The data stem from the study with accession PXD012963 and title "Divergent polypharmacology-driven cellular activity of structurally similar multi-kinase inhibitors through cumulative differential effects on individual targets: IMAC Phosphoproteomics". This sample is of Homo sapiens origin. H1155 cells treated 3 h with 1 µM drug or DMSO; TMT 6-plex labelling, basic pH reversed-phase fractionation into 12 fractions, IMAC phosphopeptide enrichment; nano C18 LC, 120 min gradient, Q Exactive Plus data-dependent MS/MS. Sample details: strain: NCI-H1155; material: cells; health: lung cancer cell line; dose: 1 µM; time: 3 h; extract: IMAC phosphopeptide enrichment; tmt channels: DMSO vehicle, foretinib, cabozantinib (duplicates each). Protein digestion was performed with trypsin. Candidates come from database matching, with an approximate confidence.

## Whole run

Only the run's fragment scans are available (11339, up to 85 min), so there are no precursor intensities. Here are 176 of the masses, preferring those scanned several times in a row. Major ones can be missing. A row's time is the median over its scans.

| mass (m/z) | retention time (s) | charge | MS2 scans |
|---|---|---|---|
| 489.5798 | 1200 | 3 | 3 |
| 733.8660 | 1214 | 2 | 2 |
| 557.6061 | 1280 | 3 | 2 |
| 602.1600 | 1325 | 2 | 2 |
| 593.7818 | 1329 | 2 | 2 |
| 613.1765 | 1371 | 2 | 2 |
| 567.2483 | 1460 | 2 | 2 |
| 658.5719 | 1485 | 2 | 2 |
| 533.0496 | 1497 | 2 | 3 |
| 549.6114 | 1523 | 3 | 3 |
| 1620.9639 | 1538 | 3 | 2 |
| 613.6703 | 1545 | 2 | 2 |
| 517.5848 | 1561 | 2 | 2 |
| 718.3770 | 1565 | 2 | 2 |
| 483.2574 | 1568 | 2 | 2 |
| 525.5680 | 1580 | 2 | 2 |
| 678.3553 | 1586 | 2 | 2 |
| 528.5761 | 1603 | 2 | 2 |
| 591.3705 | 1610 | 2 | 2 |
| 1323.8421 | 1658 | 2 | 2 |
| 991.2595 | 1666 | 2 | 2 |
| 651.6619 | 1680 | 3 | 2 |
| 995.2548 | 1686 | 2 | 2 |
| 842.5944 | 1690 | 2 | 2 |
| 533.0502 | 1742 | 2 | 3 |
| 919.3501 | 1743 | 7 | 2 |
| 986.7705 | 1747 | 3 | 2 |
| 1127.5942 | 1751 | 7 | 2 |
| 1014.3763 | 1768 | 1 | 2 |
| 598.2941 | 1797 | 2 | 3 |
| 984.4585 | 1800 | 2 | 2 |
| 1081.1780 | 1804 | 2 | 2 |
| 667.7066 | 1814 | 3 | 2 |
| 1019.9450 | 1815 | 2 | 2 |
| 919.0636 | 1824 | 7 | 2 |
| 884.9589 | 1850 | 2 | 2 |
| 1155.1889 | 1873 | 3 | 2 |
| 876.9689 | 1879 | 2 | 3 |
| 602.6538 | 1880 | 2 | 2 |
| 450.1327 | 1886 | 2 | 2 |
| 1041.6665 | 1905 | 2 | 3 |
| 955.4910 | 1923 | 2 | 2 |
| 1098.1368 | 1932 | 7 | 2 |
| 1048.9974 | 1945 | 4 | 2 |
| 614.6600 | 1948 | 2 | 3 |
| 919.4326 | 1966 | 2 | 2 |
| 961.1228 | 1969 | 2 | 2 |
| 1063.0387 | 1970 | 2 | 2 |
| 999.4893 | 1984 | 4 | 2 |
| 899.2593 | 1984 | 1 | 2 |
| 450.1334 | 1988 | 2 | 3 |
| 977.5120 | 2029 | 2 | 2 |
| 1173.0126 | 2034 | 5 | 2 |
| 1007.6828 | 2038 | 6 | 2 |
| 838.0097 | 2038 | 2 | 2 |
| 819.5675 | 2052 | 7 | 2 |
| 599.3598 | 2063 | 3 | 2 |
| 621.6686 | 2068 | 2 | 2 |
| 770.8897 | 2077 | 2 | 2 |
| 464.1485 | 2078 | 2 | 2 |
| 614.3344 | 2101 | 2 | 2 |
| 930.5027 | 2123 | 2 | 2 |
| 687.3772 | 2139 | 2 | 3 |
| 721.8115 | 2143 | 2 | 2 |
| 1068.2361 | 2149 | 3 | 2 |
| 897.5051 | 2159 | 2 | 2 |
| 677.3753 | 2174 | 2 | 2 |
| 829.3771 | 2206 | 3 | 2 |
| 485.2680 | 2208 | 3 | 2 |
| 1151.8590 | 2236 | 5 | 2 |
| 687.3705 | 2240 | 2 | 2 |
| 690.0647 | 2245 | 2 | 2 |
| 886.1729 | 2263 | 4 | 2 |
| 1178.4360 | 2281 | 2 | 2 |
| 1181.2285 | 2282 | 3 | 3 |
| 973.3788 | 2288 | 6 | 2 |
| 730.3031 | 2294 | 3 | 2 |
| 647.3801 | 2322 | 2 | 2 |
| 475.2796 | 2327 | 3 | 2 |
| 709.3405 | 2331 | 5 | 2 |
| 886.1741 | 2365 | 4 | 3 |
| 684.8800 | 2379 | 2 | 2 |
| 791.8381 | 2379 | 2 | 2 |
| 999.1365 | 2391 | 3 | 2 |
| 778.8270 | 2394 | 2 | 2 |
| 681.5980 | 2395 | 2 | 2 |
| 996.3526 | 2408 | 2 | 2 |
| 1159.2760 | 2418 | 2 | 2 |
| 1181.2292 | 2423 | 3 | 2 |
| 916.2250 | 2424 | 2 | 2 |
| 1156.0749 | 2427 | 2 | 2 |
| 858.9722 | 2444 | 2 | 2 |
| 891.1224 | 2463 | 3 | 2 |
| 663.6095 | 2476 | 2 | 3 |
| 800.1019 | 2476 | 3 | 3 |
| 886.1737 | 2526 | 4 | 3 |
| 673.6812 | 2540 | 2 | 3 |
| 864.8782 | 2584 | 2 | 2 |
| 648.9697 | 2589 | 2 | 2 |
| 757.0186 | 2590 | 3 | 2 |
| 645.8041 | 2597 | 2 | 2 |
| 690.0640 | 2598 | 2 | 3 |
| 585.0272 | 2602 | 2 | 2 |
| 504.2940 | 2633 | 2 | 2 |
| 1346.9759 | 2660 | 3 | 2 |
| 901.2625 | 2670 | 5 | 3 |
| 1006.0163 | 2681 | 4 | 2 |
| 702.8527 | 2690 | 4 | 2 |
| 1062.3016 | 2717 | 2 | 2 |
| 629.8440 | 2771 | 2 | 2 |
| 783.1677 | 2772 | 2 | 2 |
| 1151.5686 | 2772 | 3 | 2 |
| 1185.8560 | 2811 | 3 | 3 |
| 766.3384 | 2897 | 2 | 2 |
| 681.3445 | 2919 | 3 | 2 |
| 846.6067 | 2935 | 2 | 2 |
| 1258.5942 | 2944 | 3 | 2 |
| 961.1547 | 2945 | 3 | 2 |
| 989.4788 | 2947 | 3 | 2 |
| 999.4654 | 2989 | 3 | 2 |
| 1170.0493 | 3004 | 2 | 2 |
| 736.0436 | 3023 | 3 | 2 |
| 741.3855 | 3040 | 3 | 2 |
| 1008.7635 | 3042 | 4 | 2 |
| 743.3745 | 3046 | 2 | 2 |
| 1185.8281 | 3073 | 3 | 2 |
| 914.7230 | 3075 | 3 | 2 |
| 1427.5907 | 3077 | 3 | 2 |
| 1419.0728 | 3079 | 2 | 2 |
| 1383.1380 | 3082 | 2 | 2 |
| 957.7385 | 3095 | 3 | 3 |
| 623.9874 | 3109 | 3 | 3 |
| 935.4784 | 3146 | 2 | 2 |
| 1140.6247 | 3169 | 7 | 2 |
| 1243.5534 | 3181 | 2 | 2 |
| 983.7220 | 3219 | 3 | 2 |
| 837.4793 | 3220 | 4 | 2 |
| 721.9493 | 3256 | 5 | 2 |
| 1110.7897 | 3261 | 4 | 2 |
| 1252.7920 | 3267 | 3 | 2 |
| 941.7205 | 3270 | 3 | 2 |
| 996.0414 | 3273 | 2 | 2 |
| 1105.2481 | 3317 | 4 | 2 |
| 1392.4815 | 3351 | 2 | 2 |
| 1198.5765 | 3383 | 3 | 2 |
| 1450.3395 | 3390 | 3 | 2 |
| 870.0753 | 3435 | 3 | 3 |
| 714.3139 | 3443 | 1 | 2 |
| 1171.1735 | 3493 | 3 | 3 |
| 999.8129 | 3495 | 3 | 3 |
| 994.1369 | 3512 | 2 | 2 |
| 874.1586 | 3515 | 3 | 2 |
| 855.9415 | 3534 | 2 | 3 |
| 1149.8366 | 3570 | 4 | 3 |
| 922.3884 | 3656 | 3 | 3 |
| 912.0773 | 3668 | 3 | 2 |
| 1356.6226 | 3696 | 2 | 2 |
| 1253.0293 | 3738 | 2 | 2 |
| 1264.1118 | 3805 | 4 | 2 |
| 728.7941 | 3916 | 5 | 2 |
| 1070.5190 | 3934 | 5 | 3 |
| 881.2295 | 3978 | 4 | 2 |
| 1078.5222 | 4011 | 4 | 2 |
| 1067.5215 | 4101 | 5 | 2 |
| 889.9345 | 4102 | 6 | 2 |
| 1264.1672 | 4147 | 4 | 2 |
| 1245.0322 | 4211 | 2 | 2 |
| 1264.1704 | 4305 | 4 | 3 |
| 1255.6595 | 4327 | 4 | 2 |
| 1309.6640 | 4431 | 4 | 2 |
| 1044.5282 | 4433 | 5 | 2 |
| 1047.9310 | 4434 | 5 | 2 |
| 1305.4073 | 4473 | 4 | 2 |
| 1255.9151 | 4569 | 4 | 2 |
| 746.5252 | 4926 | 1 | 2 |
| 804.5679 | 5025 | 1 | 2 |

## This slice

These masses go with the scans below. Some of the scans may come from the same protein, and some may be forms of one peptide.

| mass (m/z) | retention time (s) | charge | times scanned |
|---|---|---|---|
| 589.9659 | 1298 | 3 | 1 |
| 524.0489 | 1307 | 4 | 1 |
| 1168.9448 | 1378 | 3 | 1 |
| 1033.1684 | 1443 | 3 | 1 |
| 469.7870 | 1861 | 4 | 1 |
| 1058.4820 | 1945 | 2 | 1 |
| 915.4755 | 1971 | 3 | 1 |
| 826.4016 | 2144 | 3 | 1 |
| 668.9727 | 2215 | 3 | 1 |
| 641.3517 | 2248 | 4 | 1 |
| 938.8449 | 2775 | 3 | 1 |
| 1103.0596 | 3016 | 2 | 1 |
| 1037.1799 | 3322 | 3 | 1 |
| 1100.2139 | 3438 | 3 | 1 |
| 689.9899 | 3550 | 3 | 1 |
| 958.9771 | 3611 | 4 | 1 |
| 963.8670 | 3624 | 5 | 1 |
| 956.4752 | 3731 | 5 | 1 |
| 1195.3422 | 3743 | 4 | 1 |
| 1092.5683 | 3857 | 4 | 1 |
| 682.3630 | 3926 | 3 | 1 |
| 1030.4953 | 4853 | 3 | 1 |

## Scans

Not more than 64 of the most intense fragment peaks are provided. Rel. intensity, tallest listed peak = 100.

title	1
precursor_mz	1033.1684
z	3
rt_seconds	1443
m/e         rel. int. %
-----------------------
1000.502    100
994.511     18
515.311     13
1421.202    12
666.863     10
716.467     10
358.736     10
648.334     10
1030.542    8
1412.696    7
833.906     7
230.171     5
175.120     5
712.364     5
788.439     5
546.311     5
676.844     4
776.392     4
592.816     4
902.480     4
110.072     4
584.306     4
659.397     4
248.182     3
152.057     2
Best hit: [TMT6plex]-STQIENQHQGAQDTSDLMS[Phospho]PSK[TMT6plex]R as its M+1 isotope
Match probability: 0.95
From: Integrator complex subunit 10 (INTS10, Q9NVR2)
Interpreted peaks:
* 175.120 = y1 +R
* 716.467 = y4 +PSK[TMT6plex]
* 358.736 = y4^2
* 546.311 = b3 +[TMT6plex]-STQ
* 659.397 = b4 +I
* 788.439 = b5 +E
* 902.480 = b6 +N
* 1030.542 = b7 +Q
* 584.306 = b8^2 +H
* 648.334 = b9^2 +Q
* 676.844 = b10^2 +G
* 712.364 = b11^2 +A
* 776.392 = b12^2 +Q
* 833.906 = b13^2 +D
* 515.311 = y7-H3PO4^2
* 1412.696 = y10-H2O
* 666.863 = y10-H3PO4^2
* 110.072 = H immonium
* 230.171 = intact tag

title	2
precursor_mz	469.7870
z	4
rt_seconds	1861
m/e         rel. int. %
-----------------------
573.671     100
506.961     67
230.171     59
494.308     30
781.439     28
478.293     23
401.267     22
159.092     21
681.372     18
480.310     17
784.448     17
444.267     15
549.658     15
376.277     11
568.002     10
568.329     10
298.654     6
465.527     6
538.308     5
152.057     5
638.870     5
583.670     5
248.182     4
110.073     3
Best hit: [TMT6plex]-VDK[TMT6plex]WWGNRK[TMT6plex]
Match probability: 0.98
From: Large ribosomal subunit protein uL6 (RPL9, P32969)
Interpreted peaks:
* 376.277 = y1 +K[TMT6plex]
* 538.308 = y6^2
* 478.293 = y7^3 +K[TMT6plex]
* 444.267 = b2 +[TMT6plex]-VD
* 401.267 = b3^2 +K[TMT6plex]
* 494.308 = b4^2 +W
* 465.527 = p-NH3^4
* 159.092 = W immonium
* 230.171 = intact tag

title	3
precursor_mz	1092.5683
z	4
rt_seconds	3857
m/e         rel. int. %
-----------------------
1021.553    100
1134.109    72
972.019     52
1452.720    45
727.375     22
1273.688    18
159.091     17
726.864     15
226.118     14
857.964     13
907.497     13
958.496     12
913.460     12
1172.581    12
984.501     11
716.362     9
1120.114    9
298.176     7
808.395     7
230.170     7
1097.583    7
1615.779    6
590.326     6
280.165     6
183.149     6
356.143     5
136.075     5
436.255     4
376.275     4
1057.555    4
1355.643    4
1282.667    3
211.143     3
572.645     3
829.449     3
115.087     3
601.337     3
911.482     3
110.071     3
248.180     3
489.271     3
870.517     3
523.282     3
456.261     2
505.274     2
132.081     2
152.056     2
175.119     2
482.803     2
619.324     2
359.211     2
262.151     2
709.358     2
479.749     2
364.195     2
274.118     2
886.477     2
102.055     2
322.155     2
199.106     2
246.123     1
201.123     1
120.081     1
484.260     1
Best hit: [TMT6plex]-ELEDLEVDGQK[TMT6plex]VEVPQPLSWYPEELAWHTNLSR as its M+2 isotope
Match probability: 0.98
From: RNA cytosine C(5)-methyltransferase NSUN2 (NSUN2, Q08J23)
Interpreted peaks:
* 175.119 = y1 +R
* 262.151 = y2 +S
* 489.271 = y4 +NL
* 590.326 = y5 +T
* 727.375 = y6 +H
* 364.195 = y6^2
* 913.460 = y7 +W
* 984.501 = y8 +A
* 1097.583 = y9 +L
* 1452.720 = y12 +PEE
* 726.864 = y12^2
* 1615.779 = y13 +Y
* 808.395 = y13^2
* 359.211 = b1 +[TMT6plex]-E
* 601.337 = b3 +LE
* 716.362 = b4 +D
* 829.449 = b5 +L
* 958.496 = b6 +E
* 1057.555 = b7 +V
* 1172.581 = b8 +D
* 857.964 = b11^2 +GQK[TMT6plex]
* 907.497 = b12^2 +V
* 972.019 = b13^2 +E
* 1021.553 = b14^2 +V
* 1134.109 = b16^2 +PQ
* 1273.688 = b19-H2O^2
* 183.149 = int(PL-CO)
* 201.123 = int(LS)
* 211.143 = int(PL)
* 226.118 = int(PQ)
* 246.123 = int(SW-CO)
* 274.118 = int(SW)
* 280.165 = int(PLS-H2O)
* 298.176 = int(PLS)
* 356.143 = int(PEE)
* 436.255 = int(PQPL)
* 523.282 = int(PQPLS)
* 102.055 = E immonium
* 110.071 = H immonium
* 136.075 = Y immonium
* 159.091 = W immonium
* 230.170 = intact tag

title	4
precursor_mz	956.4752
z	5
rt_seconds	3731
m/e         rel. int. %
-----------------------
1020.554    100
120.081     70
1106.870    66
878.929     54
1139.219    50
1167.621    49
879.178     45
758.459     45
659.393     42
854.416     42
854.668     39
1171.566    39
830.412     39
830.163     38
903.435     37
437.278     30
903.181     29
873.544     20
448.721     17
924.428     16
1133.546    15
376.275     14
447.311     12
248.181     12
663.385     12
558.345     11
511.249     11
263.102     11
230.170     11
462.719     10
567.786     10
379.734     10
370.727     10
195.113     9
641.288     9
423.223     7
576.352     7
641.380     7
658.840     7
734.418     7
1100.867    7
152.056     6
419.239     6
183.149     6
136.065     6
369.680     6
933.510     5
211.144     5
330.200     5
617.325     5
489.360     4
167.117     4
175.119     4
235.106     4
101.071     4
Best hit: [+229.1629]-TLNTVFDFPPPPLDQVQEEEC[+58.0055]EVERVTEHGT[+79.9663]PK[+229.1629]PFR as its M+1 isotope
Match probability: 0.55
Other candidates: [+229.1629]-TLNTVFDFPPPPLDQVQEEEC[+58.0055]EVERVT[+79.9663]EHGTPK[+229.1629]PFR as its M+1 isotope (0.05)
From: Rho guanine nucleotide exchange factor 12 (ARHGEF12, Q9NZN5), if the peptide is right
Interpreted peaks under the best match:
* 175.119 = y1 +R
* 419.239 = y3 +PF
* 873.544 = y5 +PK[+229.1629]
* 437.278 = y5^2
* 558.345 = b3 +[+229.1629]-TLN
* 659.393 = b4 +T
* 758.459 = b5 +V
* 1020.554 = b7 +FD
* 1167.621 = b8 +F
* 641.380 = b4-H2O
* 423.223 = int(PPLD)
* 617.325 = int(PPPPLD)
* 101.071 = Q immonium
* 120.081 = F immonium
* 230.170 = intact tag

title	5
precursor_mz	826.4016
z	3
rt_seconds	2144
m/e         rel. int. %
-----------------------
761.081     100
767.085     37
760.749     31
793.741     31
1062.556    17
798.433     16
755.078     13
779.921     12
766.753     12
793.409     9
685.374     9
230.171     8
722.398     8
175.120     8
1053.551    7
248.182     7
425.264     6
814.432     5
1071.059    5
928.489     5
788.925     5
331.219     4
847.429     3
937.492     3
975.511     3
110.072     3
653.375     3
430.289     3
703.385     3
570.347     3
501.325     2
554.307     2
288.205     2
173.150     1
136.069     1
Best hit: [+229.1629]-TVAS[+79.9663]DLQK[+229.1629]C[+58.0055]DS[+79.9663]VEHLR
Match probability: 0.90
From: SH3 domain-binding protein 5-like (SH3BP5L, Q7L8J4)
Interpreted peaks:
* 175.120 = y1 +R
* 288.205 = y2 +L
* 425.264 = y3 +H
* 554.307 = y4 +E
* 653.375 = y5 +V
* 331.219 = b1 +[+229.1629]-T
* 430.289 = b2 +V
* 501.325 = b3 +A
* 722.398 = y6-H3PO4
* 570.347 = b4-H3PO4
* 685.374 = b5-H3PO4
* 793.741 = p-H3PO4^3
* 110.072 = H immonium
* 230.171 = intact tag

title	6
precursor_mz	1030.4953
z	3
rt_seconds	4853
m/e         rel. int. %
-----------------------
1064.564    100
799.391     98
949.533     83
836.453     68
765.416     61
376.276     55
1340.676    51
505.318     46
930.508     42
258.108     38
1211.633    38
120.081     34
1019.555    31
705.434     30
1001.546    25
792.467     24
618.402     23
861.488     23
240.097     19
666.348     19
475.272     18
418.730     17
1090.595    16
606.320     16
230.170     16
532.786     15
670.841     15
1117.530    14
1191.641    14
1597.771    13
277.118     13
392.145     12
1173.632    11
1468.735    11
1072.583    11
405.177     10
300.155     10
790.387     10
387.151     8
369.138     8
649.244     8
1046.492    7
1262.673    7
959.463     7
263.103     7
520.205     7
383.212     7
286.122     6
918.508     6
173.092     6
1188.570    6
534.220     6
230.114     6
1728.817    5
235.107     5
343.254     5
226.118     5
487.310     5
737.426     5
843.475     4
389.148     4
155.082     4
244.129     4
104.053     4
Best hit: [+229.1629]-LC[+58.0055]YVALDFEQEMATAASS[+79.9663]SSLEK[+229.1629]
Match probability: 0.80
Other candidates: [+229.1629]-LC[+58.0055]YVALDFQEEMATAASS[+79.9663]SSLEK[+229.1629] (0.05)
From: Actin, cytoplasmic 1 (ACTB, P60709) (or a close relative), if the peptide is right
Interpreted peaks under the best match:
* 376.276 = y1 +K[+229.1629]
* 505.318 = y2 +E
* 618.402 = y3 +L
* 705.434 = y4 +S
* 792.467 = y5 +S
* 959.463 = y6 +S[+79.9663]
* 1046.492 = y7 +S
* 1117.530 = y8 +A
* 1188.570 = y9 +A
* 343.254 = b1 +[+229.1629]-L
* 487.310 = y2-H2O
* 861.488 = y6-H3PO4
* 1019.555 = y8-H3PO4
* 1090.595 = y9-H3PO4
* 1191.641 = y10-H3PO4
* 1262.673 = y11-H3PO4
* 226.118 = int(ATA-H2O)
* 230.114 = int(AAS)
* 244.129 = int(ATA)
* 300.155 = int(ALD)
* 369.138 = int(EQE-H2O)
* 387.151 = int(EQE)
* 389.148 = int(QEM)
* 392.145 = int(DFE)
* 405.177 = int(FEQ)
* 520.205 = int(DFEQ)
* 534.220 = int(FEQE)
* 104.053 = M immonium
* 120.081 = F immonium
* 230.170 = intact tag

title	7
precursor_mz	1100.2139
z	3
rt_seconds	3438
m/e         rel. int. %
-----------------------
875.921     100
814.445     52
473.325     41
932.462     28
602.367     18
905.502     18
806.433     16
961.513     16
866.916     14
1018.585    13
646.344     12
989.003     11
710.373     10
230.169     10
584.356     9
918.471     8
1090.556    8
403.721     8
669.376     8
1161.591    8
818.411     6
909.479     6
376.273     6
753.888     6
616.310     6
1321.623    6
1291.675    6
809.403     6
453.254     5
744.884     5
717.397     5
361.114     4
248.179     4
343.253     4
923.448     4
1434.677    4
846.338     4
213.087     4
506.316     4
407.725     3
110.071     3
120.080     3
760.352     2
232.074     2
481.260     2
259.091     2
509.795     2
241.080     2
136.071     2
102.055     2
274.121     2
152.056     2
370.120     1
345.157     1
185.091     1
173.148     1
Best hit: [+229.1629]-LYYHVLGTDQSEDILC[+58.0055]AEFPDEPK[+229.1629]
Match probability: 0.90
From: Prolyl endopeptidase (PREP, P48147)
Interpreted peaks:
* 376.273 = y1 +K[+229.1629]
* 473.325 = y2 +P
* 602.367 = y3 +E
* 717.397 = y4 +D
* 814.445 = y5 +P
* 407.725 = y5^2
* 961.513 = y6 +F
* 481.260 = y6^2
* 1090.556 = y7 +E
* 1161.591 = y8 +A
* 343.253 = b1 +[+229.1629]-L
* 506.316 = b2 +Y
* 669.376 = b3 +Y
* 806.433 = b4 +H
* 403.721 = b4^2
* 905.502 = b5 +V
* 453.254 = b5^2
* 1018.585 = b6 +L
* 509.795 = b6^2
* 1291.675 = b9 +GTD
* 646.344 = b9^2
* 710.373 = b10^2 +Q
* 753.888 = b11^2 +S
* 818.411 = b12^2 +E
* 875.921 = b13^2 +D
* 932.462 = b14^2 +I
* 989.003 = b15^2 +L
* 584.356 = y3-H2O
* 744.884 = b11-H2O^2
* 809.403 = b12-H2O^2
* 866.916 = b13-H2O^2
* 185.091 = int(PD-CO)
* 213.087 = int(PD)
* 102.055 = E immonium
* 110.071 = H immonium
* 120.080 = F immonium
* 230.169 = intact tag

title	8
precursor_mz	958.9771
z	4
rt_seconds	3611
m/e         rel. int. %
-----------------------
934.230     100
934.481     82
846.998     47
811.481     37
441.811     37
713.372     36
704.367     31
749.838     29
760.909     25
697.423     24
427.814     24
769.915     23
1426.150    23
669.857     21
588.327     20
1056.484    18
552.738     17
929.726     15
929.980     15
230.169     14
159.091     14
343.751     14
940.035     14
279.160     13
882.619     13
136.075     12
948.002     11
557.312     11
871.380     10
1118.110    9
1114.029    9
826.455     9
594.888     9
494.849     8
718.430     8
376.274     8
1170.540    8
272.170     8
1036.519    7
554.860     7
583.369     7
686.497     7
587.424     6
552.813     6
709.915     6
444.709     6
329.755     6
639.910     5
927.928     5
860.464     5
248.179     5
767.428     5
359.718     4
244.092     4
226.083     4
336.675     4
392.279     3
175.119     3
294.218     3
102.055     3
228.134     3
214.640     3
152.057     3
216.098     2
Best hit: [TMT6plex]-K[TMT6plex]VPVPEGLDLDAWINEPLS[Phospho]DSESEDERPR as its M+2 isotope
Match probability: 0.80
Other candidates: [TMT6plex]-K[TMT6plex]VPVPEGLDLDAWINEPLSDS[Phospho]ESEDERPR as its M+2 isotope (0.15)
From: AP-3 complex subunit delta-1 (AP3D1, O14617)
Interpreted peaks under the best match:
* 175.119 = y1 +R
* 272.170 = y2 +P
* 214.640 = y3^2 +R
* 557.312 = y4 +E
* 279.160 = y4^2
* 336.675 = y5^2 +D
* 444.709 = y7^2 +SE
* 552.738 = y9^2 +SE
* 587.424 = b1 +[TMT6plex]-K[TMT6plex]
* 294.218 = b1^2
* 686.497 = b2 +V
* 343.751 = b2^2
* 392.279 = b3^2 +P
* 882.619 = b4 +V
* 441.811 = b4^2
* 554.860 = b6^2 +PE
* 583.369 = b7^2 +G
* 639.910 = b8^2 +L
* 697.423 = b9^2 +D
* 811.481 = b11^2 +LD
* 846.998 = b12^2 +A
* 940.035 = b13^2 +W
* 1118.110 = b16^2 +INE
* 871.380 = y7-NH3
* 749.838 = y13-H3PO4^2
* 927.928 = y16-H3PO4^2
* 1056.484 = y18-H3PO4^2
* 1170.540 = y20-H3PO4^2
* 1426.150 = y25-H3PO4^2
* 216.098 = int(NE-CO)
* 226.083 = int(NE-H2O)
* 228.134 = int(IN)
* 244.092 = int(NE)
* 102.055 = E immonium
* 159.091 = W immonium
* 230.169 = intact tag

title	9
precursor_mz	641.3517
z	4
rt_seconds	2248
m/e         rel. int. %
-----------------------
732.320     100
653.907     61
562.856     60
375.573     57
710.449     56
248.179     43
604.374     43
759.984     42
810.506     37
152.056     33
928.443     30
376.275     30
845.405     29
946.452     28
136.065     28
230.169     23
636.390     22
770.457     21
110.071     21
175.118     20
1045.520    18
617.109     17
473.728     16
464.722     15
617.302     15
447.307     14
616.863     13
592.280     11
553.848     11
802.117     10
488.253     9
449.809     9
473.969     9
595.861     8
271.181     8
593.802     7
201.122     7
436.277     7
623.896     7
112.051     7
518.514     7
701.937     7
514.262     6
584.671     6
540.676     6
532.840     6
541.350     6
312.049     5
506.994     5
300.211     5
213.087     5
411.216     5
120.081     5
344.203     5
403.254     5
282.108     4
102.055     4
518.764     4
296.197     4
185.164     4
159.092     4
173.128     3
Best hit: [TMT6plex]-EEEDITVLVT[Phospho]PEK[TMT6plex]PLRR
Match probability: 0.99
From: Proline/serine-rich coiled-coil protein 1 (PSRC1, Q6PGN9)
Interpreted peaks:
* 175.118 = y1 +R
* 541.350 = y4 +PLR
* 271.181 = y4^2
* 449.809 = y5^2 +K[TMT6plex]
* 300.211 = y5^3
* 562.856 = y7^2 +PE
* 375.573 = y7^3
* 488.253 = b2 +[TMT6plex]-EE
* 732.320 = b4 +ED
* 845.405 = b5 +I
* 946.452 = b6 +T
* 1045.520 = b7 +V
* 553.848 = y7-H2O^2
* 604.374 = y8-H3PO4^2
* 653.907 = y9-H3PO4^2
* 710.449 = y10-H3PO4^2
* 759.984 = y11-H3PO4^2
* 810.506 = y12-H3PO4^2
* 928.443 = b6-H2O
* 173.128 = int(TV-CO)
* 201.122 = int(TV)
* 102.055 = E immonium
* 230.169 = intact tag

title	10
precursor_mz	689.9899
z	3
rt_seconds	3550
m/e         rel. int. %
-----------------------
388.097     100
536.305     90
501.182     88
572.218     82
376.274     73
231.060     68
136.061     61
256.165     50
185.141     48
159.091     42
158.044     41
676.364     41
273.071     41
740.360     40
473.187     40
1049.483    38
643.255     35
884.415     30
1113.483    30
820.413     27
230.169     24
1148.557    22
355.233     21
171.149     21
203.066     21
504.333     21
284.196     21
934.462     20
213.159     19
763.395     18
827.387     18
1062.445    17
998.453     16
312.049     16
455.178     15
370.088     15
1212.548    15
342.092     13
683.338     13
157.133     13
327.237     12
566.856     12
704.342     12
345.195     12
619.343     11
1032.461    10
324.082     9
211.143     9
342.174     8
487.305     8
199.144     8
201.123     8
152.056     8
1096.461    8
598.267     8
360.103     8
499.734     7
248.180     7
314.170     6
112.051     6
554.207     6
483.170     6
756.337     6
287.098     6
Best hit: [+42.0106]-DDDIAALVVDNGSGM[+15.9949]C[+58.0055]K[+229.1629]
Match probability: 0.90
From: Actin, cytoplasmic 1 (ACTB, P60709)
Interpreted peaks:
* 376.274 = y1 +K[+229.1629]
* 158.044 = b1 +[+42.0106]-D
* 273.071 = b2 +D
* 388.097 = b3 +D
* 501.182 = b4 +I
* 572.218 = b5 +A
* 643.255 = b6 +A
* 756.337 = b7 +L
* 1096.461 = y8-H2O
* 598.267 = y9-H2O^2
* 704.342 = y11-H2O^2
* 370.088 = b3-H2O
* 483.170 = b4-H2O
* 554.207 = b5-H2O
* 360.103 = a3
* 473.187 = a4
* 256.165 = int(IAA)
* 284.196 = int(ALV)
* 287.098 = int(DNG)
* 314.170 = int(VVD)
* 355.233 = int(AALV)
* 230.169 = intact tag

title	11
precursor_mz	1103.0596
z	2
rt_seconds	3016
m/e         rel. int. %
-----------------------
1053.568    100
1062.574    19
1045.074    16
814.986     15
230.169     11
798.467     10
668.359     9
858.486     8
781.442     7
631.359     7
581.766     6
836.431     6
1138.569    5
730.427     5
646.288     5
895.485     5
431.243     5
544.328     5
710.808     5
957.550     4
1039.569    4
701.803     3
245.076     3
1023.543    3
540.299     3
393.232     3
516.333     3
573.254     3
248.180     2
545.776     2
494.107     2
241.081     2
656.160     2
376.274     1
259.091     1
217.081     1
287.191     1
Best hit: [TMT6plex]-GGSISVQVNSIK[TMT6plex]FDS[Phospho]E
Match probability: 0.98
From: Nucleolar and coiled-body phosphoprotein 1 (NOLC1, Q14978)
Interpreted peaks:
* 287.191 = b1 +[TMT6plex]-G
* 431.243 = b3 +GS
* 544.328 = b4 +I
* 631.359 = b5 +S
* 730.427 = b6 +V
* 858.486 = b7 +Q
* 957.550 = b8 +V
* 814.986 = b12^2
* 217.081 = y2-H3PO4
* 836.431 = y5-H3PO4
* 516.333 = a4
* 230.169 = intact tag

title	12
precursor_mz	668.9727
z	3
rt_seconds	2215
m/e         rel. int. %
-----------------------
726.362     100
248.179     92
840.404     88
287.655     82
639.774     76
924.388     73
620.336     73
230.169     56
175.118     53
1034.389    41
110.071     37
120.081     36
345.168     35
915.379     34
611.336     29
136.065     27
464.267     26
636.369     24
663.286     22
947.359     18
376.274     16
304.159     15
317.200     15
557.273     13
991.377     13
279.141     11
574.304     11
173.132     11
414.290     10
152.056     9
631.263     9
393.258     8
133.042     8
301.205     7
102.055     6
Best hit: [+229.1629]-SFFDNISC[+58.0055]DDNRER
Match probability: 0.90
From: Protein LSM14 homolog A (LSM14A, Q8ND56)
Interpreted peaks:
* 175.118 = y1 +R
* 304.159 = y2 +E
* 574.304 = y4 +NR
* 287.655 = y4^2
* 345.168 = y5^2 +D
* 317.200 = b1 +[+229.1629]-S
* 464.267 = b2 +F
* 611.336 = b3 +F
* 726.362 = b4 +D
* 840.404 = b5 +N
* 557.273 = y4-NH3
* 279.141 = y4-NH3^2
* 947.359 = y7-H2O
* 1034.389 = y8-H2O
* 631.263 = y10-H2O^2
* 663.286 = p-NH3^3
* 102.055 = E immonium
* 120.081 = F immonium
* 230.169 = intact tag

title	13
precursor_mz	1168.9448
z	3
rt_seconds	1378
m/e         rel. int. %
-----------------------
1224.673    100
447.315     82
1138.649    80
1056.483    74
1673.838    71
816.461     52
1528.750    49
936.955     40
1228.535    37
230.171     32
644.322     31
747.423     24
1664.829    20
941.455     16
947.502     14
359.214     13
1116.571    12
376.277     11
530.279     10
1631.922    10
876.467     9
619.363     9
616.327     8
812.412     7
Best hit: [TMT6plex]-EGNNPAEN[Deamidated]GDAK[TMT6plex]TDQAQK[TMT6plex]AEGAGDAK[TMT6plex] as its M+1 isotope
Match probability: 0.90
From: Non-histone chromosomal protein HMG-17 (HMGN2, P05204)
Interpreted peaks:
* 376.277 = y1 +K[TMT6plex]
* 447.315 = y2 +A
* 619.363 = y4 +GD
* 747.423 = y6 +GA
* 876.467 = y7 +E
* 947.502 = y8 +A
* 1631.922 = y12
* 816.461 = y12^2
* 1138.649 = y16^2
* 1224.673 = y18^2 +GD
* 359.214 = b1 +[TMT6plex]-E
* 530.279 = b3 +GN
* 644.322 = b4 +N
* 812.412 = b6 +PA
* 941.455 = b7 +E
* 1056.483 = b8 +N[Deamidated]
* 1228.535 = b10 +GD
* 936.955 = b14^2
* 616.327 = a4
* 230.171 = intact tag

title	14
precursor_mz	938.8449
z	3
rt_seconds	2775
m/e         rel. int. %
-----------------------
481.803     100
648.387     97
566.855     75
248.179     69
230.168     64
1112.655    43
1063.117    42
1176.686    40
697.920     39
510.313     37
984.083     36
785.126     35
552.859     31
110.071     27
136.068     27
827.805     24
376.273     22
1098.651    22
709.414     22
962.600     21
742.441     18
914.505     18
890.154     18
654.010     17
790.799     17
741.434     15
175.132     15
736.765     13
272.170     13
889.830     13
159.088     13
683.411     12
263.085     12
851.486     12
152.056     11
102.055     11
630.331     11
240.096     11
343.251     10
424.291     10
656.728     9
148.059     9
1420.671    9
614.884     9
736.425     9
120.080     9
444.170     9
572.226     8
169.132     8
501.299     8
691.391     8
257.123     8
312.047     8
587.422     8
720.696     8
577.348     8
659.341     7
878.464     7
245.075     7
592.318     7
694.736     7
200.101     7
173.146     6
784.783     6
Best hit: [TMT6plex]-K[TMT6plex]FLDGIYVSEK[TMT6plex]GTVQQADE
Match probability: 0.99
From: Large ribosomal subunit protein uL6 (RPL9, P32969)
Interpreted peaks:
* 148.059 = y1 +E
* 263.085 = y2 +D
* 587.422 = b1 +[TMT6plex]-K[TMT6plex]
* 424.291 = b3^2 +FL
* 962.600 = b4 +D
* 481.803 = b4^2
* 510.313 = b5^2 +G
* 566.855 = b6^2 +I
* 648.387 = b7^2 +Y
* 697.920 = b8^2 +V
* 741.434 = b9^2 +S
* 245.075 = y2-H2O
* 444.170 = y4-H2O
* 572.226 = y5-H2O
* 102.055 = E immonium
* 120.080 = F immonium
* 230.168 = intact tag

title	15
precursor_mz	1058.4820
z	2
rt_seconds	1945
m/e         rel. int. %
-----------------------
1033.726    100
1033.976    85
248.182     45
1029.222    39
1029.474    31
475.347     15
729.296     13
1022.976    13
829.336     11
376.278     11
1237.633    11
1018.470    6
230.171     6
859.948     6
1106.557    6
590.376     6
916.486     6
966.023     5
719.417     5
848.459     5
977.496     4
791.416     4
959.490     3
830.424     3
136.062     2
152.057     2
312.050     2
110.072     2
Best hit: [TMT6plex]-AFT[Phospho]NTATAT[Phospho]EEDVK[TMT6plex]
Match probability: 0.35
Other candidates: [TMT6plex]-AFTNT[Phospho]ATAT[Phospho]EEDVK[TMT6plex] (0.25); [TMT6plex]-AFT[Phospho]NTAT[Phospho]ATEEDVK[TMT6plex] (0.10); [TMT6plex]-AFTNTAT[Phospho]AT[Phospho]EEDVK[TMT6plex] (0.10)
From: Sterile alpha motif domain-containing protein 9 (SAMD9, Q5K651), if the peptide is right
Interpreted peaks under the best match:
* 376.278 = y1 +K[TMT6plex]
* 475.347 = y2 +V
* 590.376 = y3 +D
* 719.417 = y4 +E
* 848.459 = y5 +E
* 1029.474 = y6 +T[Phospho]
* 230.171 = intact tag

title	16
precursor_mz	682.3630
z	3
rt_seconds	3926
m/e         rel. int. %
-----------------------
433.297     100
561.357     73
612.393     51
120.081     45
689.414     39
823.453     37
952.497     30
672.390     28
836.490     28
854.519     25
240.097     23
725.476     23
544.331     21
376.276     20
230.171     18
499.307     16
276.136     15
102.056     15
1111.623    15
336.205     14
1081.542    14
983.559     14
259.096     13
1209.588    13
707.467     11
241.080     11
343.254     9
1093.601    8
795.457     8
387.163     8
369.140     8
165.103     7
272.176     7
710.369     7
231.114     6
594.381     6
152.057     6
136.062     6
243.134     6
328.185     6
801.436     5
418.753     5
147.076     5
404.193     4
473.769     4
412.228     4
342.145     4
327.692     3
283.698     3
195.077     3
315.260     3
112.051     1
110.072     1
Best hit: [TMT6plex]-ISS[Phospho]LLEEQFQQGK[TMT6plex]
Match probability: 0.60
Other candidates: [TMT6plex]-IS[Phospho]SLLEEQFQQGK[TMT6plex] (0.35)
From: Small ribosomal subunit protein eS8 (RPS8, P62241)
Interpreted peaks under the best match:
* 376.276 = y1 +K[TMT6plex]
* 433.297 = y2 +G
* 561.357 = y3 +Q
* 689.414 = y4 +Q
* 836.490 = y5 +F
* 343.254 = b1 +[TMT6plex]-I
* 710.369 = b4 +SS[Phospho]L
* 823.453 = b5 +L
* 952.497 = b6 +E
* 1081.542 = b7 +E
* 1209.588 = b8 +Q
* 544.331 = y3-NH3
* 672.390 = y4-NH3
* 499.307 = b3-H3PO4
* 612.393 = b4-H3PO4
* 725.476 = b5-H3PO4
* 854.519 = b6-H3PO4
* 983.559 = b7-H3PO4
* 1111.623 = b8-H3PO4
* 315.260 = a1
* 795.457 = a5
* 243.134 = int(LE)
* 276.136 = int(QF)
* 404.193 = int(QFQ)
* 102.056 = E immonium
* 120.081 = F immonium
* 230.171 = intact tag

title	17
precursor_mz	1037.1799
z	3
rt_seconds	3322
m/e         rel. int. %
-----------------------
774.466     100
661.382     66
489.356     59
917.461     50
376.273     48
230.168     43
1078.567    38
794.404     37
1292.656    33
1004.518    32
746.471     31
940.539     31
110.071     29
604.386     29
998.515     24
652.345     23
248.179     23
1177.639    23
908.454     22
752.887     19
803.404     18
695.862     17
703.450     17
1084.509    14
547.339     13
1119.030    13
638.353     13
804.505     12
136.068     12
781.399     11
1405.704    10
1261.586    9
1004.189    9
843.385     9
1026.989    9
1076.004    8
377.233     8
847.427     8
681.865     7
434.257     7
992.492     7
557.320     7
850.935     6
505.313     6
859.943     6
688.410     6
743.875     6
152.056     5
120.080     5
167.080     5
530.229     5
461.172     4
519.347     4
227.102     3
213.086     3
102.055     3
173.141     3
Best hit: [+229.1629]-FGINIPS[+79.9663]PEHSNTIDVC[+58.0055]NTVDIK[+229.1629]
Match probability: 0.85
From: E3 ubiquitin-protein ligase MSL2 (MSL2, Q9HCI7)
Interpreted peaks:
* 376.273 = y1 +K[+229.1629]
* 489.356 = y2 +I
* 604.386 = y3 +D
* 703.450 = y4 +V
* 377.233 = b1 +[+229.1629]-F
* 434.257 = b2 +G
* 547.339 = b3 +I
* 661.382 = b4 +N
* 774.466 = b5 +I
* 940.539 = b7-H3PO4
* 652.345 = b10-H3PO4^2
* 695.862 = b11-H3PO4^2
* 752.887 = b12-H3PO4^2
* 803.404 = b13-H3PO4^2
* 843.385 = b13-H2O^2
* 859.943 = b14-H3PO4^2
* 917.461 = b15-H3PO4^2
* 519.347 = a3
* 746.471 = a5
* 1004.518 = p-H3PO4^3
* 227.102 = int(PE)
* 102.055 = E immonium
* 110.071 = H immonium
* 120.080 = F immonium
* 230.168 = intact tag

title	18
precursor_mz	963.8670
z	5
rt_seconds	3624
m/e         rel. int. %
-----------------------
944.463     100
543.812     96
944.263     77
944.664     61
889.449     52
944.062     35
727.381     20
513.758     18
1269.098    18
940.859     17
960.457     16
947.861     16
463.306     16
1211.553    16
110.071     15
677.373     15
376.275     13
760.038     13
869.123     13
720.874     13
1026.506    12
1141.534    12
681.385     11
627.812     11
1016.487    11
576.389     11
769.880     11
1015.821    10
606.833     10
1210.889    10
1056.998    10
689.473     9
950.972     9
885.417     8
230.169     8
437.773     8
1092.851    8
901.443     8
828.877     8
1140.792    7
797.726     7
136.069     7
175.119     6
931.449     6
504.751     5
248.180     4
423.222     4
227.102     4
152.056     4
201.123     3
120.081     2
Best hit: [TMT6plex]-TGEK[TMT6plex]PN[Deamidated]GS[Phospho]VEPERELDLPVDLDDISEADLDHPDLFQNR as its M+1 isotope
Match probability: 0.90
From: Secretogranin-2 (SCG2, P13521)
Interpreted peaks:
* 175.119 = y1 +R
* 677.373 = y5
* 889.449 = y7 +PD
* 1026.506 = y8 +H
* 513.758 = y8^2
* 1141.534 = y9 +D
* 627.812 = y10^2 +L
* 828.877 = y14^2
* 885.417 = y15^2 +I
* 1056.998 = y18^2 +LDD
* 1269.098 = y22^2
* 1092.851 = y28^3
* 437.773 = b4^2
* 543.812 = b6^2 +PN[Deamidated]
* 769.880 = b10^2
* 760.038 = b16^3
* 797.726 = b17^3 +L
* 901.443 = b20^3 +PVD
* 1015.821 = b23^3 +LDD
* 504.751 = y8-H2O^2
* 606.833 = b8-H3PO4^2
* 1016.487 = b14-H2O^2
* 944.062 = p-H3PO4^5
* 201.123 = int(IS)
* 227.102 = int(EP)
* 110.071 = H immonium
* 120.081 = F immonium
* 230.169 = intact tag
* 944.263 = p-H3PO4^5+i
* 944.463 = p-H3PO4^5+2i
* 944.664 = p-H3PO4^5+3i

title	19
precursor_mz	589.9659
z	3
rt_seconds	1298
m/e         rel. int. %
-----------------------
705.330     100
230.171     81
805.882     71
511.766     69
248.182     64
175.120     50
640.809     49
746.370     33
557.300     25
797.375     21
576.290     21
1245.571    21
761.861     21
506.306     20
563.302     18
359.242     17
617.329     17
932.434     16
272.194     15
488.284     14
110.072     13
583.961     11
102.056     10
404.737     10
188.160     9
Best hit: [TMT6plex]-HRPSEADEEELAR
Match probability: 0.99
From: AP-3 complex subunit delta-1 (AP3D1, O14617)
Interpreted peaks:
* 175.120 = y1 +R
* 359.242 = y3 +LA
* 488.284 = y4 +E
* 617.329 = y5 +E
* 746.370 = y6 +E
* 932.434 = y8 +AD
* 1245.571 = y11 +PSE
* 511.766 = b7^2
* 576.290 = b8^2 +E
* 640.809 = b9^2 +E
* 705.330 = b10^2 +E
* 506.306 = b2-NH3
* 583.961 = p-H2O^3
* 102.056 = E immonium
* 110.072 = H immonium
* 230.171 = intact tag

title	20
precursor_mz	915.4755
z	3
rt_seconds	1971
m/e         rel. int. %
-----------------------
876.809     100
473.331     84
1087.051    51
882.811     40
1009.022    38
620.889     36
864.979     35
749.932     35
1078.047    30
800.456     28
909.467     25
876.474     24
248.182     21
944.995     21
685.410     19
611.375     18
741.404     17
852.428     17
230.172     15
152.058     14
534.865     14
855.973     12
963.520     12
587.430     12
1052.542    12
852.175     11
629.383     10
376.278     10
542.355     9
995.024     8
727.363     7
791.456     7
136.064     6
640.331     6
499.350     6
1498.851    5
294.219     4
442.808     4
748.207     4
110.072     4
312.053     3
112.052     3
Best hit: [+229.1629]-K[+229.1629]PLSLAGDEETEC[+58.0055]QSS[+79.9663]PK[+229.1629]
Match probability: 0.90
From: tRNA 2'-phosphotransferase 1 (TRPT1, Q86TN4)
Interpreted peaks:
* 376.278 = y1 +K[+229.1629]
* 473.331 = y2 +P
* 640.331 = y3 +S[+79.9663]
* 727.363 = y4 +S
* 587.430 = b1 +[+229.1629]-K[+229.1629]
* 294.219 = b1^2
* 442.808 = b4^2 +PLS
* 499.350 = b5^2 +L
* 534.865 = b6^2 +A
* 620.889 = b8^2 +GD
* 685.410 = b9^2 +E
* 1498.851 = b10 +E
* 749.932 = b10^2
* 800.456 = b11^2 +T
* 864.979 = b12^2 +E
* 542.355 = y3-H3PO4
* 629.383 = y4-H3PO4
* 791.456 = b11-H2O^2
* 855.973 = b12-H2O^2
* 882.811 = p-H3PO4^3
* 909.467 = p-H2O^3
* 230.172 = intact tag

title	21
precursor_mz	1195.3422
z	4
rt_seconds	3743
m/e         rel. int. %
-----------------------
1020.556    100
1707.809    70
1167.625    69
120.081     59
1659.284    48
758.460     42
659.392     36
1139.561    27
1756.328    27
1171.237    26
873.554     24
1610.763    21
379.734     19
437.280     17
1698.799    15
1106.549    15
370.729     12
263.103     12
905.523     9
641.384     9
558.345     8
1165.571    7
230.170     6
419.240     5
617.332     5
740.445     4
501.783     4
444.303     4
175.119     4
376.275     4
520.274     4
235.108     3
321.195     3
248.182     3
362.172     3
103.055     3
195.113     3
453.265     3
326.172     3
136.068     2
Best hit: [+229.1629]-TLNTVFDFPPPPLDQVQEEEC[+58.0055]EVERVTEHGT[+79.9663]PK[+229.1629]PFR as its M+1 isotope
Match probability: 0.80
Other candidates: [+229.1629]-TLNTVFDFPPPPLDQVQEEEC[+58.0055]EVERVT[+79.9663]EHGTPK[+229.1629]PFR as its M+1 isotope (0.10)
From: Rho guanine nucleotide exchange factor 12 (ARHGEF12, Q9NZN5)
Interpreted peaks under the best match:
* 175.119 = y1 +R
* 419.240 = y3 +PF
* 873.554 = y5 +PK[+229.1629]
* 437.280 = y5^2
* 444.303 = b2 +[+229.1629]-TL
* 558.345 = b3 +N
* 659.392 = b4 +T
* 758.460 = b5 +V
* 905.523 = b6 +F
* 1020.556 = b7 +D
* 1167.625 = b8 +F
* 641.384 = b4-H2O
* 740.445 = b5-H2O
* 1756.328 = b28-H2O^2
* 195.113 = int(PP)
* 235.108 = int(FD-CO)
* 263.103 = int(FD)
* 326.172 = int(PLD)
* 362.172 = int(VFD)
* 520.274 = int(PPPLD)
* 617.332 = int(PPPPLD)
* 120.081 = F immonium
* 230.170 = intact tag

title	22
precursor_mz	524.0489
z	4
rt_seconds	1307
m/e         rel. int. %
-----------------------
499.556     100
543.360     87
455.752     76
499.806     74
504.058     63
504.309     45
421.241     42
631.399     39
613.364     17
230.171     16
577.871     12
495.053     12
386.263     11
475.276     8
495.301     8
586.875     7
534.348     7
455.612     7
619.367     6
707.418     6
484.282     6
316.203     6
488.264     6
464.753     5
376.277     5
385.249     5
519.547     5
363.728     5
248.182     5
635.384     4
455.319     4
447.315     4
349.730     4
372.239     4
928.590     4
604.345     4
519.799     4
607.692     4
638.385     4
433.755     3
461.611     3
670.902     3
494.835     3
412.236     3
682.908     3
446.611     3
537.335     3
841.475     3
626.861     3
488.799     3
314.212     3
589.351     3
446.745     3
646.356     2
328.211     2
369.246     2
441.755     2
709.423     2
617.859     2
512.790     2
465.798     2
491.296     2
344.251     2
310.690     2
Best hit: [TMT6plex]-RPATADS[Phospho]PK[TMT6plex]PSAK[TMT6plex]
Match probability: 0.99
From: Protein ENL (MLLT1, Q03111)
Interpreted peaks:
* 376.277 = y1 +K[TMT6plex]
* 447.315 = y2 +A
* 534.348 = y3 +S
* 631.399 = y4 +P
* 316.203 = y4^2
* 494.835 = y5^2 +K[TMT6plex]
* 543.360 = y6^2 +P
* 626.861 = y7^2 +S[Phospho]
* 328.211 = b4^2
* 363.728 = b5^2 +A
* 841.475 = b6 +D
* 421.241 = b6^2
* 488.264 = b9^3 +S[Phospho]PK[TMT6plex]
* 577.871 = y7-H3PO4^2
* 617.859 = y7-H2O^2
* 635.384 = y8-H3PO4^2
* 670.902 = y9-H3PO4^2
* 537.335 = b3-NH3
* 638.385 = b4-NH3
* 709.423 = b5-NH3
* 412.236 = b6-H2O^2
* 455.752 = b7-H3PO4^2
* 682.908 = b9-H3PO4^2
* 499.556 = p-H3PO4^4
* 519.547 = p-H2O^4
* 519.799 = p-NH3^4
* 455.319 = int(PK[TMT6plex])
* 230.171 = intact tag
* 499.806 = p-H3PO4^4+i

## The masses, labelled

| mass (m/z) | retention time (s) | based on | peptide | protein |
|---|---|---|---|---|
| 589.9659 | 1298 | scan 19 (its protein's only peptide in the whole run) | [TMT6plex]-HRPSEADEEELAR | AP3D1 (rests on one peptide) |
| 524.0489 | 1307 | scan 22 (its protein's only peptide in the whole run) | [TMT6plex]-RPATADS[Phospho]PK[TMT6plex]PSAK[TMT6plex] | MLLT1 (rests on one peptide) |
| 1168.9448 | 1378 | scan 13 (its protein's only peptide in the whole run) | [TMT6plex]-EGNNPAEN[Deamidated]GDAK[TMT6plex]TDQAQK[TMT6plex]AEGAGDAK[TMT6plex] as its M+1 isotope | HMGN2 (rests on one peptide) |
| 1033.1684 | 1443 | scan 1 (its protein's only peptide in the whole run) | [TMT6plex]-STQIENQHQGAQDTSDLMS[Phospho]PSK[TMT6plex]R as its M+1 isotope | INTS10 (rests on one peptide) |
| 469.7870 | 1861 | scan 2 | [TMT6plex]-VDK[TMT6plex]WWGNRK[TMT6plex] | RPL9 |
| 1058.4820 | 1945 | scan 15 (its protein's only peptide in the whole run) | [TMT6plex]-AFT[Phospho]NTATAT[Phospho]EEDVK[TMT6plex] (only a guess) | SAMD9, if the peptide is right (rests on one peptide) |
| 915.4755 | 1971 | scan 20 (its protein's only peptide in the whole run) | [+229.1629]-K[+229.1629]PLSLAGDEETEC[+58.0055]QSS[+79.9663]PK[+229.1629] | TRPT1 (rests on one peptide) |
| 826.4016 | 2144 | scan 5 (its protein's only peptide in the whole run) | [+229.1629]-TVAS[+79.9663]DLQK[+229.1629]C[+58.0055]DS[+79.9663]VEHLR | SH3BP5L (rests on one peptide) |
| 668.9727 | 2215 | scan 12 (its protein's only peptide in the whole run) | [+229.1629]-SFFDNISC[+58.0055]DDNRER | LSM14A (rests on one peptide) |
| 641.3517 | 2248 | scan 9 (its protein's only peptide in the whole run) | [TMT6plex]-EEEDITVLVT[Phospho]PEK[TMT6plex]PLRR | PSRC1 (rests on one peptide) |
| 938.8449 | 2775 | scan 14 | [TMT6plex]-K[TMT6plex]FLDGIYVSEK[TMT6plex]GTVQQADE | RPL9 |
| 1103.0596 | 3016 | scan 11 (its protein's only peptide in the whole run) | [TMT6plex]-GGSISVQVNSIK[TMT6plex]FDS[Phospho]E | NOLC1 (rests on one peptide) |
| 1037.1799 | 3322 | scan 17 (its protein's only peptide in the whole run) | [+229.1629]-FGINIPS[+79.9663]PEHSNTIDVC[+58.0055]NTVDIK[+229.1629] | MSL2 (rests on one peptide) |
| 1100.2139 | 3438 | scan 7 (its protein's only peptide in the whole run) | [+229.1629]-LYYHVLGTDQSEDILC[+58.0055]AEFPDEPK[+229.1629] | PREP (rests on one peptide) |
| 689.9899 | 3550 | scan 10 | [+42.0106]-DDDIAALVVDNGSGM[+15.9949]C[+58.0055]K[+229.1629] | ACTB |
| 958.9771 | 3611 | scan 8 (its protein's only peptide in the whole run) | [TMT6plex]-K[TMT6plex]VPVPEGLDLDAWINEPLS[Phospho]DSESEDERPR as its M+2 isotope (site uncertain) | AP3D1 (rests on one peptide) |
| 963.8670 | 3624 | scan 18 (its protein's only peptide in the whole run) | [TMT6plex]-TGEK[TMT6plex]PN[Deamidated]GS[Phospho]VEPERELDLPVDLDDISEADLDHPDLFQNR as its M+1 isotope | SCG2 (rests on one peptide) |
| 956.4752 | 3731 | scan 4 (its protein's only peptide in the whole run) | [+229.1629]-TLNTVFDFPPPPLDQVQEEEC[+58.0055]EVERVTEHGT[+79.9663]PK[+229.1629]PFR as its M+1 isotope (uncertain) | ARHGEF12, if the peptide is right (rests on one peptide) |
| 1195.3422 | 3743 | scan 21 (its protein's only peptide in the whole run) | [+229.1629]-TLNTVFDFPPPPLDQVQEEEC[+58.0055]EVERVTEHGT[+79.9663]PK[+229.1629]PFR as its M+1 isotope (site uncertain) | ARHGEF12 (rests on one peptide) |
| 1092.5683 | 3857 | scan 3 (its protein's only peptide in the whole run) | [TMT6plex]-ELEDLEVDGQK[TMT6plex]VEVPQPLSWYPEELAWHTNLSR as its M+2 isotope | NSUN2 (rests on one peptide) |
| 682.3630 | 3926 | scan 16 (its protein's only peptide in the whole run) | [TMT6plex]-ISS[Phospho]LLEEQFQQGK[TMT6plex] (site uncertain) | RPS8 (rests on one peptide) |
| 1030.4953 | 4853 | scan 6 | [+229.1629]-LC[+58.0055]YVALDFEQEMATAASS[+79.9663]SSLEK[+229.1629] (uncertain) | ACTB (or a close relative), if the peptide is right |

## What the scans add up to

- Scans 2 and 14: 2 peptides of Large ribosomal subunit protein uL6 (RPL9, P32969). These scans cover residues 57-65 and 174-192 of its 192 residues.
- Scans 8 and 19: 2 peptides of AP-3 complex subunit delta-1 (AP3D1, O14617). These scans cover residues 614-642 and 655-667 of its 1153 residues.